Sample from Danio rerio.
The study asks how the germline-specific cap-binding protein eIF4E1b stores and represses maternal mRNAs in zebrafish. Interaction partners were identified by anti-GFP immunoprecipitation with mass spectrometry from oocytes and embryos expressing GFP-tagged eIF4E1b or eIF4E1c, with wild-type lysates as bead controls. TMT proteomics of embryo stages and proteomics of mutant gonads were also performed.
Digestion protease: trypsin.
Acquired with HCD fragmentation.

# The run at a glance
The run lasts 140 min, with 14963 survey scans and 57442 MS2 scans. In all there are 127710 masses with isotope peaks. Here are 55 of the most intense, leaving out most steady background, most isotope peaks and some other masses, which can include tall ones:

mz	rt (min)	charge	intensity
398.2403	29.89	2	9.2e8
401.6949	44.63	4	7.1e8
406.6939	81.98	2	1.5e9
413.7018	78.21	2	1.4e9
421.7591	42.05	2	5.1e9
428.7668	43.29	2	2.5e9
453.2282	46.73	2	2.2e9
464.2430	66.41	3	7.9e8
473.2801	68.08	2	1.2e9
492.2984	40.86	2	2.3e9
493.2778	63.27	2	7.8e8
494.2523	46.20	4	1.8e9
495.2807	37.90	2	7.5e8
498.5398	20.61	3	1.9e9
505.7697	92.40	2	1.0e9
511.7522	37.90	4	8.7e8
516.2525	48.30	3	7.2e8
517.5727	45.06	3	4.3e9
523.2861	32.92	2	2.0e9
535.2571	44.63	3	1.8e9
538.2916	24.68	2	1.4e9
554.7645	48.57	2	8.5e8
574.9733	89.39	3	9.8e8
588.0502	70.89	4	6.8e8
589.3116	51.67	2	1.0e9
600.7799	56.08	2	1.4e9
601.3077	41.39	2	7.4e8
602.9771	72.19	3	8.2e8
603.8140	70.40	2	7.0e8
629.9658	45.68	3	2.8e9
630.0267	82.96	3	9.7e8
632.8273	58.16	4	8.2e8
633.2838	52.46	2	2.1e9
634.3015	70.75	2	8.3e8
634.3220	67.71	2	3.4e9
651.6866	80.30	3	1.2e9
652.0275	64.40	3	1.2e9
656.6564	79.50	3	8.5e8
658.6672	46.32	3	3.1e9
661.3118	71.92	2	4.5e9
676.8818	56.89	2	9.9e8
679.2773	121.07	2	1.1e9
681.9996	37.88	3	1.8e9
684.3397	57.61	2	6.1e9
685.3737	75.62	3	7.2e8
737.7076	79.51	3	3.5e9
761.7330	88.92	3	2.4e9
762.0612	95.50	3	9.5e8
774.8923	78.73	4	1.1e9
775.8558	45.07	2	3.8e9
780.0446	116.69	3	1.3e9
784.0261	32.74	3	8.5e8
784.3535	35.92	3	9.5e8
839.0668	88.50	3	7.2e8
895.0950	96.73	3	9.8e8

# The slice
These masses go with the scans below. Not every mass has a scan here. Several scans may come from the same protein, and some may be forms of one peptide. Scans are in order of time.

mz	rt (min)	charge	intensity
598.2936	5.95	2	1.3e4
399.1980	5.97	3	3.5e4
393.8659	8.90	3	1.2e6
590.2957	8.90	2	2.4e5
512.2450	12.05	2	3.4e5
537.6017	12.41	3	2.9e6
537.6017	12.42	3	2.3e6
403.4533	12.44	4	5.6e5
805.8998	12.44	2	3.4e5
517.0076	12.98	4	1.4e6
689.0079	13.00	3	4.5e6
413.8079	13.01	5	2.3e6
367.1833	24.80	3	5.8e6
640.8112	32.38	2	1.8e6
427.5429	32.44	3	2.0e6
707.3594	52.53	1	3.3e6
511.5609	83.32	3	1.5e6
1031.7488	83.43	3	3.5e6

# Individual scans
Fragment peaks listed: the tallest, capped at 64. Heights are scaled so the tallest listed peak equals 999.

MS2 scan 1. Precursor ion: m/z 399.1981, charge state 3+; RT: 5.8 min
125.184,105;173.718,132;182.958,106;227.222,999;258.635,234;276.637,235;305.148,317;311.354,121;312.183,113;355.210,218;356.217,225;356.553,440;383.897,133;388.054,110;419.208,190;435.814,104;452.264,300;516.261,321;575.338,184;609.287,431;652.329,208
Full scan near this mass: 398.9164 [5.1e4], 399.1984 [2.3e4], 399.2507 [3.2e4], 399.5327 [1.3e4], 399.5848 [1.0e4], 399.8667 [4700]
Ion assignments:
419.208  y3 +PM[+15.9949]R
516.261  y4 +P
258.635  y4²⁺
276.637  b6²⁺
609.287  b7 +G
305.148  b7²⁺
355.210  y3-CH4SO
452.264  y4-CH4SO
Suggested sequence: RHSGGGGAPPM[+15.9949]R (90%)
Protein: LSM14A mRNA processing body assembly factor b isoform X1 (lsm14ab, A0A0R4IVM1)

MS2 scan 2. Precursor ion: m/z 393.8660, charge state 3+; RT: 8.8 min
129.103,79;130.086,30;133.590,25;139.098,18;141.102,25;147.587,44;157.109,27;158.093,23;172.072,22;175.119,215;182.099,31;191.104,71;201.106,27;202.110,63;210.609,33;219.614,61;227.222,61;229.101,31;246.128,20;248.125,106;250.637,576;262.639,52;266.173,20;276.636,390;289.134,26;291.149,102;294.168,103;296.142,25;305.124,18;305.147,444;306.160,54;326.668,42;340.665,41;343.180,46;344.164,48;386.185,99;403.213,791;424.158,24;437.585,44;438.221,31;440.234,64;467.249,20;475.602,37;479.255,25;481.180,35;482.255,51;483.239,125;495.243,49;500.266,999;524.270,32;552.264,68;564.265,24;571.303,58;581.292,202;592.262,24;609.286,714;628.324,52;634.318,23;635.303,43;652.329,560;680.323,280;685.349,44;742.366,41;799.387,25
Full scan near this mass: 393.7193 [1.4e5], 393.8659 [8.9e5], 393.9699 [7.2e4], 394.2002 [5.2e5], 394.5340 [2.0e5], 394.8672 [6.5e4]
Relative to scan 1, the neutral mass is about 16.00 Da lighter. The peaks in common include that scan's b6²⁺, b7 and b7²⁺. Shifted by that mass, divided by the ion's charge: that scan's y3 to 403.213, y4 to 500.266, y4²⁺ to 250.637.
Ion assignments:
175.119  y1 +R
306.160  y2 +M
403.213  y3 +P
202.110  y3²⁺
500.266  y4 +P
250.637  y4²⁺
571.303  y5 +A
628.324  y6 +G
685.349  y7 +G
343.180  y7²⁺
742.366  y8 +G
799.387  y9 +G
294.168  b2 +RH
147.587  b2²⁺
191.104  b3²⁺ +S
438.221  b4 +G
219.614  b4²⁺
495.243  b5 +G
248.125  b5²⁺
552.264  b6 +G
276.636  b6²⁺
609.286  b7 +G
305.147  b7²⁺
680.323  b8 +A
340.665  b8²⁺
157.109  y1-H2O
158.093  y1-NH3
289.134  y2-NH3
386.185  y3-NH3
482.255  y4-H2O
483.239  y4-NH3
182.099  b3-H2O²⁺
210.609  b4-H2O²⁺
592.262  b7-NH3
296.142  b7-H2O²⁺
266.173  a2
467.249  a5
524.270  a6
581.292  a7
652.329  a8
172.072  internal GGG
201.106  internal PM-CO
229.101  internal PM
Suggested sequence: RHSGGGGAPPMR (99%)
Protein: LSM14A mRNA processing body assembly factor b isoform X1 (lsm14ab, A0A0R4IVM1)

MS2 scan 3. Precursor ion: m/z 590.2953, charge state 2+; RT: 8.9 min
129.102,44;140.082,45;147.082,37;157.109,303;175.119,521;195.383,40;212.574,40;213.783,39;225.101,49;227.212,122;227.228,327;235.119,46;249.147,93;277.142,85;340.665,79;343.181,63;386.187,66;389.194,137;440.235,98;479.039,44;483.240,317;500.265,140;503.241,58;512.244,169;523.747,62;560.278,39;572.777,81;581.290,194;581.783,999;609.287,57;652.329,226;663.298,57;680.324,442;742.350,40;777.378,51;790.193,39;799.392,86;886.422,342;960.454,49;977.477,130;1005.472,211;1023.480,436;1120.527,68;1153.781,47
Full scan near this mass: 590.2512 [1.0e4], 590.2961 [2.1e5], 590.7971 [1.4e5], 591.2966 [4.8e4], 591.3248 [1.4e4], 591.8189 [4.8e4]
The same neutral mass as scan 2, at another charge and at about the same time. Shared peaks include that scan's b7, b8, b8²⁺, y1, y4, y7²⁺ and y9.
Ion assignments:
175.119  y1 +R
500.265  y4 +PPM
343.181  y7²⁺ +GGA
799.392  y9 +GG
886.422  y10 +S
1023.480  y11 +H
512.244  y11²⁺
609.287  b7
680.324  b8 +A
340.665  b8²⁺
777.378  b9 +P
389.194  b9²⁺
1005.472  b11 +PM
503.241  b11²⁺
157.109  y1-H2O
386.187  y3-NH3
483.240  y4-NH3
277.142  b2-NH3
663.298  b8-NH3
652.329  a8
977.477  a11
581.290  p-H2O²⁺
581.783  p-NH3²⁺
225.101  internal HS
Suggested sequence: RHSGGGGAPPMR (99%)
Protein: LSM14A mRNA processing body assembly factor b isoform X1 (lsm14ab, A0A0R4IVM1)

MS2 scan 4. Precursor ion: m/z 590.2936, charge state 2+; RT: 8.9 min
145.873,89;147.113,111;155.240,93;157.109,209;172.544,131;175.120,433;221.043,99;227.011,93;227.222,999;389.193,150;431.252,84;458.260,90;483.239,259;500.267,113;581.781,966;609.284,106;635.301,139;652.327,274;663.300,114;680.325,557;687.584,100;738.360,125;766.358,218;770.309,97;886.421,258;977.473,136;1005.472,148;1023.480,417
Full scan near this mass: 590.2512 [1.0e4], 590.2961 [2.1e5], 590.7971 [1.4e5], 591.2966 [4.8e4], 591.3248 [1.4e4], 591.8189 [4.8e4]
Same precursor as scan 3 and at about the same time. Recurring here: scan 3's b7, b8, b9²⁺, b11, y1, y4, y10 and y11.
Ion assignments:
175.120  y1 +R
500.267  y4 +PPM
886.421  y10
1023.480  y11 +H
609.284  b7
680.325  b8 +A
389.193  b9²⁺ +P
1005.472  b11 +PM
157.109  y1-H2O
483.239  y4-NH3
663.300  b8-NH3
652.327  a8
977.473  a11
581.781  p-NH3²⁺
Suggested sequence: RHSGGGGAPPMR (99%)
Protein: LSM14A mRNA processing body assembly factor b isoform X1 (lsm14ab, A0A0R4IVM1)

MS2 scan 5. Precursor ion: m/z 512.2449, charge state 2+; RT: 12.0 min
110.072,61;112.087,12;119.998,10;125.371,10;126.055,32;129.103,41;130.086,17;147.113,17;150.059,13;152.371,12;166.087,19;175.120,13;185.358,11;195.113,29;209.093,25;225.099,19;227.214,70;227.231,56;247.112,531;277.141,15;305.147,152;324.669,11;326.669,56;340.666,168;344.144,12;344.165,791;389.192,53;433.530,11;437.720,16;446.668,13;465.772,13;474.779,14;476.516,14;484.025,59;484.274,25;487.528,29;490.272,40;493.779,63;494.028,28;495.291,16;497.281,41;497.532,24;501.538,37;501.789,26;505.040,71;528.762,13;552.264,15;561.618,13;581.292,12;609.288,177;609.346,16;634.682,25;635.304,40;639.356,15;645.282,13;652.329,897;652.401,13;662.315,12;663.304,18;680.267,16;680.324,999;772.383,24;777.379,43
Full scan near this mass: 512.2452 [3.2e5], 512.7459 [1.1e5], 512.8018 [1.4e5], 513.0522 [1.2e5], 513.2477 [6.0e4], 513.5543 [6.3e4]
Against scan 4, this peptide measures about 156.10 Da lighter. Recurring here: scan 4's b7, b8 and b9²⁺. Shifted by that mass: scan 4's y4 to 344.165 (y3 here).
Ion assignments:
150.059  y1 +M
247.112  y2 +P
344.165  y3 +P
552.264  b6
609.288  b7 +G
305.147  b7²⁺
680.324  b8 +A
340.666  b8²⁺
777.379  b9 +P
389.192  b9²⁺
437.720  b10²⁺ +P
277.141  b2-NH3
662.315  b8-H2O
663.304  b8-NH3
581.292  a7
652.329  a8
195.113  internal PP
225.099  internal HS
110.072  Imm-H
112.087  Imm-R-NH3
Suggested sequence: RHSGGGGAPPM (99%)
Protein: LSM14A mRNA processing body assembly factor b isoform X1 (lsm14ab, A0A0R4IVM1)

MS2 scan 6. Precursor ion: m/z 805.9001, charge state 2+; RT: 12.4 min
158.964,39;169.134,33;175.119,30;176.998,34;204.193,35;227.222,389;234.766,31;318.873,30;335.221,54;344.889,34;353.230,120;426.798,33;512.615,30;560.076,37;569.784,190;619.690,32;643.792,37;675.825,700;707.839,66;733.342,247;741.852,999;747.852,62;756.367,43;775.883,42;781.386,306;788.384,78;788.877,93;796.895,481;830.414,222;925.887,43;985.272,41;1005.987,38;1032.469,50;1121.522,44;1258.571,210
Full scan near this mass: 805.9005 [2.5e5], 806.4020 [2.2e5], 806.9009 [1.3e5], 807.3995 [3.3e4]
Ion assignments:
830.414  y7
1032.469  y9 +SD
1258.571  y11 +PE
707.839  y12²⁺ +R
756.367  y13²⁺ +P
353.230  b3 +VPR
781.386  b7
569.784  b10²⁺ +SNR
675.825  b12²⁺ +PD
747.852  y13-NH3²⁺
335.221  b3-H2O
169.134  a2
796.895  p-H2O²⁺
Suggested sequence: VPRPESDSNRPDNK (99%)
Protein: LSM14A mRNA processing body assembly factor b isoform X1 (lsm14ab, A0A0R4IVM1)

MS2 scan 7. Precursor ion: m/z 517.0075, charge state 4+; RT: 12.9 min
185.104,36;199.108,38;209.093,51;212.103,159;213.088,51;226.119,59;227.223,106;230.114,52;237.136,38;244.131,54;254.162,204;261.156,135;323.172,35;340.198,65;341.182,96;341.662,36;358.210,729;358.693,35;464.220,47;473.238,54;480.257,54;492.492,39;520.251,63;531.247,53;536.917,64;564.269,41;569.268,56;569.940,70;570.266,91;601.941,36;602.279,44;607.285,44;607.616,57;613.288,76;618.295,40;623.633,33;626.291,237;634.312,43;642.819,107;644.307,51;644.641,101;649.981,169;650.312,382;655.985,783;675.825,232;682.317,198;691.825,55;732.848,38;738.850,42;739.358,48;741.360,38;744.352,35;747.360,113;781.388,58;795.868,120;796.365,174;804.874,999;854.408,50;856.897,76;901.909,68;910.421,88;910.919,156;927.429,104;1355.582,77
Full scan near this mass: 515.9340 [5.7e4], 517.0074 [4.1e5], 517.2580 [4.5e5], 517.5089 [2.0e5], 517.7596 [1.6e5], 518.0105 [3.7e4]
Ion assignments:
261.156  y2 +NK
358.210  y3 +P
473.238  y4 +D
642.819  y11²⁺
856.897  y15²⁺
623.633  y16³⁺ +R
655.985  y17³⁺ +P
781.388  b7
675.825  b12²⁺
732.848  b13²⁺ +N
854.408  b15²⁺ +KD
569.940  b15³⁺
244.131  y2-NH3
340.198  y3-H2O
341.182  y3-NH3
910.421  y8-NH3
634.312  y11-NH3²⁺
691.825  y12-NH3²⁺
480.257  internal PRPE
682.317  internal PRPESD
Suggested sequence: VPRPESDSNRPDNKDPNK (99%)
Protein: LSM14A mRNA processing body assembly factor b isoform X1 (lsm14ab, A0A0R4IVM1)

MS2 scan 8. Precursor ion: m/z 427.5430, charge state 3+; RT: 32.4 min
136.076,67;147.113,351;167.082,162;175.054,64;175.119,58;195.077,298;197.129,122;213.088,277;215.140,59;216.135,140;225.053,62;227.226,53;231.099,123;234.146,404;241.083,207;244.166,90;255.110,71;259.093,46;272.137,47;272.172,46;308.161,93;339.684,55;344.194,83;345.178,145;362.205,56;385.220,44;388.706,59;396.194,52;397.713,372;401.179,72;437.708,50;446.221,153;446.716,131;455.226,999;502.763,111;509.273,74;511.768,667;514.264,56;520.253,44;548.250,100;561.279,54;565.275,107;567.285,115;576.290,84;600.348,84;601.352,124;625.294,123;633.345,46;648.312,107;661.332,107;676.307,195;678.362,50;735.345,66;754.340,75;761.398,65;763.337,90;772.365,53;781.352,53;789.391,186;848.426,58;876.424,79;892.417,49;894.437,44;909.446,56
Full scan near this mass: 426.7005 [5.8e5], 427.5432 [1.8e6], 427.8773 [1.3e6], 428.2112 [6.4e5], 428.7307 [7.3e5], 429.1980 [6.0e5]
Ion assignments:
147.113  y1 +K
234.146  y2 +S
362.205  y3 +Q
509.273  y4 +F
397.713  y6²⁺ +RE
909.446  y7 +D
455.226  y7²⁺
511.768  y8²⁺ +I
576.290  y9²⁺ +E
259.093  b2 +EE
216.135  y2-H2O
344.194  y3-H2O
345.178  y3-NH3
388.706  y6-H2O²⁺
892.417  y7-NH3
446.221  y7-H2O²⁺
446.716  y7-NH3²⁺
502.763  y8-H2O²⁺
567.285  y9-H2O²⁺
241.083  b2-H2O
625.294  b5-H2O
754.340  b6-H2O
231.099  a2
272.137  internal DR
385.220  internal IDR
401.179  internal DRE
514.264  internal EIDR
548.250  internal DREF
561.279  internal REFQ
Suggested sequence: EEIDREFQSK (99%)
Protein: LSM14A mRNA processing body assembly factor b isoform X1 (lsm14ab, A0A0R4IVM1)

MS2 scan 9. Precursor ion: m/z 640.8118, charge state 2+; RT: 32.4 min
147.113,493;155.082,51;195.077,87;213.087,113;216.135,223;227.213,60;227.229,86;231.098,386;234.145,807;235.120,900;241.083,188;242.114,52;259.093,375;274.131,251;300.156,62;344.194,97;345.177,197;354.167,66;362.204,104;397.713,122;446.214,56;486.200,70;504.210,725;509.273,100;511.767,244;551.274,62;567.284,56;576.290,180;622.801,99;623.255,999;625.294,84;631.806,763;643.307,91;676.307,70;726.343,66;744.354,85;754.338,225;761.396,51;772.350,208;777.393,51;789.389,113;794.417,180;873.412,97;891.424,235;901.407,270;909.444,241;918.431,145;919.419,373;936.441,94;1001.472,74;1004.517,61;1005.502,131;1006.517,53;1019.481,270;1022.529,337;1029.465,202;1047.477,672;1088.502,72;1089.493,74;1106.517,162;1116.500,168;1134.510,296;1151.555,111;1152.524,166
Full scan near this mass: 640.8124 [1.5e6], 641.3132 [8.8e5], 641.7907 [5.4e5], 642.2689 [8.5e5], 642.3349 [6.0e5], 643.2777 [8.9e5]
Same neutral mass as scan 8, at another charge and at about the same time. Shared peaks include that scan's y1, y2, y3, y4, y6²⁺, y7, y8²⁺ and y9²⁺.
Ion assignments:
147.113  y1 +K
234.145  y2 +S
362.204  y3 +Q
509.273  y4 +F
794.417  y6 +RE
397.713  y6²⁺
909.444  y7 +D
1022.529  y8 +I
511.767  y8²⁺
576.290  y9²⁺ +E
259.093  b2 +EE
643.307  b5 +IDR
772.350  b6 +E
919.419  b7 +F
1047.477  b8 +Q
1134.510  b9 +S
216.135  y2-H2O
344.194  y3-H2O
345.177  y3-NH3
777.393  y6-NH3
1004.517  y8-H2O
1005.502  y8-NH3
567.284  y9-H2O²⁺
241.083  b2-H2O
354.167  b3-H2O
625.294  b5-H2O
754.338  b6-H2O
901.407  b7-H2O
1029.465  b8-H2O
1116.500  b9-H2O
231.098  a2
744.354  a6
891.424  a7
1019.481  a8
1106.517  a9
631.806  p-H2O²⁺
Suggested sequence: EEIDREFQSK (99%)
Protein: LSM14A mRNA processing body assembly factor b isoform X1 (lsm14ab, A0A0R4IVM1)

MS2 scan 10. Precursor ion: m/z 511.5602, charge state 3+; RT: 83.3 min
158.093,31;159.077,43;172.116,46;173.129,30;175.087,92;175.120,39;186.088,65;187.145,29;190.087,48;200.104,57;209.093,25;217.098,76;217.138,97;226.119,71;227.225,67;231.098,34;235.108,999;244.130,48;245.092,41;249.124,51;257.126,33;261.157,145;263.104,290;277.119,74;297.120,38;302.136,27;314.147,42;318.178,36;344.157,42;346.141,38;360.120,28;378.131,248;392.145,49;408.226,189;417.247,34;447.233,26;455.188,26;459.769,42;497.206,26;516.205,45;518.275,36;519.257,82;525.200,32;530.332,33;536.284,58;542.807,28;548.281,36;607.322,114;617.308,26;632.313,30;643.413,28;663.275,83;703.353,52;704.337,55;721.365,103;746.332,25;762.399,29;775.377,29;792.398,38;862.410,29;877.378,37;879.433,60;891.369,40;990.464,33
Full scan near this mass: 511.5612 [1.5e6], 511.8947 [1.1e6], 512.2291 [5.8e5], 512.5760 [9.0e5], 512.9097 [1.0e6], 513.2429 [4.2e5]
Ion assignments:
261.157  y2 +NK
408.226  y3 +F
536.284  y4 +Q
607.322  y5 +A
721.365  y6 +N
792.398  y7 +A
879.433  y8 +S
263.104  b2 +DF
378.131  b3 +D
525.200  b4 +F
244.130  y2-NH3
518.275  y4-H2O
519.257  y4-NH3
704.337  y6-NH3
775.377  y7-NH3
862.410  y8-NH3
990.464  y9-H2O
245.092  b2-H2O
360.120  b3-H2O
235.108  a2
497.206  a4
158.093  internal AN-CO
159.077  internal SA
186.088  internal AN
200.104  internal AQ
249.124  internal FE-CO
257.126  internal ANA
277.119  internal FE
314.147  internal NAQ
344.157  internal SANA
392.145  internal DFE
Suggested sequence: DFDFESANAQFNK (99%)
Protein: LSM14A mRNA processing body assembly factor b isoform X1 (lsm14ab, A0A0R4IVM1)

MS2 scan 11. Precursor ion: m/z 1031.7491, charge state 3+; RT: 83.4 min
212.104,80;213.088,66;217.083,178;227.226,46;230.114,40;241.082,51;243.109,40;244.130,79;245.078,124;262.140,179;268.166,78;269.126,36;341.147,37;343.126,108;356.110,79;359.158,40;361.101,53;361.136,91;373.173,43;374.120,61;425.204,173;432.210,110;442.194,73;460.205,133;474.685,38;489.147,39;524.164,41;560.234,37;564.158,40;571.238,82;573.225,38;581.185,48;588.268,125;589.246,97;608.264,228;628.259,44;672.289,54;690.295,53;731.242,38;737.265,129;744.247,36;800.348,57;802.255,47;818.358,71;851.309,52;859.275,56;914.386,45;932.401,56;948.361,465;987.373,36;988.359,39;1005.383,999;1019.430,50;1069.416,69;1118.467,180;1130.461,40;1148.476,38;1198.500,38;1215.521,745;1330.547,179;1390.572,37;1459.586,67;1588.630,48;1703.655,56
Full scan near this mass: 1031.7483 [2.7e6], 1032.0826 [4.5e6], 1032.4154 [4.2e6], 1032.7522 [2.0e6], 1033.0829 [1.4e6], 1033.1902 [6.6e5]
Ion assignments:
262.140  y2 +DK
425.204  y3 +Y
588.268  y4 +Y
737.265  y5 +C[+45.9877]
851.309  y6 +N
948.361  y7 +P
474.685  y7²⁺
1005.383  y8 +G
1118.467  y9 +L
1215.521  y10 +P
608.264  y10²⁺
1330.547  y11 +D
1459.586  y12 +E
1588.630  y13 +E
1703.655  y14 +D
217.083  b2 +TD
361.136  b4 +SG
460.205  b5 +V
589.246  b6 +E
690.295  b7 +T
818.358  b8 +Q
932.401  b9 +N
1019.430  b10 +S
1148.476  b11 +E
1390.572  b14 +GNA
244.130  y2-H2O
987.373  y8-H2O
988.359  y8-NH3
1198.500  y10-NH3
343.126  b4-H2O
442.194  b5-H2O
571.238  b6-H2O
672.289  b7-H2O
800.348  b8-H2O
914.386  b9-H2O
1130.461  b11-H2O
432.210  a5
212.104  internal PN
213.088  internal DP
230.114  internal TQ
243.109  internal QN
245.078  internal DE
268.166  internal PLG
269.126  internal GPN
341.147  internal ETQ-H2O
356.110  internal DEE-H2O
359.158  internal ETQ
361.101  internal PNC[+45.9877]
373.173  internal SGVE
374.120  internal DEE
489.147  internal DEED
524.164  internal PNC[+45.9877]Y
628.259  internal PLGPNC[+45.9877]
802.255  internal PNC[+45.9877]YYD
Suggested sequence: TDSGVETQNSEGNADEEDPLGPNC[+45.9877]YYDK (90%)
Protein: LSM14A mRNA processing body assembly factor b isoform X1 (lsm14ab, A0A0R4IVM1)

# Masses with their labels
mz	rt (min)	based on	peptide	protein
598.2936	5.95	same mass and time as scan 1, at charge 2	RHSGGGGAPPM[+15.9949]R	lsm14ab
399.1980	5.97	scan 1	RHSGGGGAPPM[+15.9949]R	lsm14ab
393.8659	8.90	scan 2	RHSGGGGAPPMR	lsm14ab
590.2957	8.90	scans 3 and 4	RHSGGGGAPPMR	lsm14ab
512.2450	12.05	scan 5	RHSGGGGAPPM	lsm14ab
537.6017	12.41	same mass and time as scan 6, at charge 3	VPRPESDSNRPDNK	lsm14ab
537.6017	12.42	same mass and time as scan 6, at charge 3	VPRPESDSNRPDNK	lsm14ab
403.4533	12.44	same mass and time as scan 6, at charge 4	VPRPESDSNRPDNK	lsm14ab
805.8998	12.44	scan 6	VPRPESDSNRPDNK	lsm14ab
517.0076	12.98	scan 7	VPRPESDSNRPDNKDPNK	lsm14ab
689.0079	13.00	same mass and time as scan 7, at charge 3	VPRPESDSNRPDNKDPNK	lsm14ab
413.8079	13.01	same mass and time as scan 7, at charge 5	VPRPESDSNRPDNKDPNK	lsm14ab
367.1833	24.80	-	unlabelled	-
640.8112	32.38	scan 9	EEIDREFQSK	lsm14ab
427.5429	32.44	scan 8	EEIDREFQSK	lsm14ab
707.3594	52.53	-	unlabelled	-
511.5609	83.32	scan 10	DFDFESANAQFNK	lsm14ab
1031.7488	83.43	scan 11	TDSGVETQNSEGNADEEDPLGPNC[+45.9877]YYDK	lsm14ab

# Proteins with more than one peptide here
- Scans 1, 2, 3, 4, 5, 6, 7, 8, 9, 10 and 11: 7 peptides of LSM14A mRNA processing body assembly factor b isoform X1 (lsm14ab, A0A0R4IVM1). These scans cover residues 235-264, 295-317 and 335-362 of its 479 residues.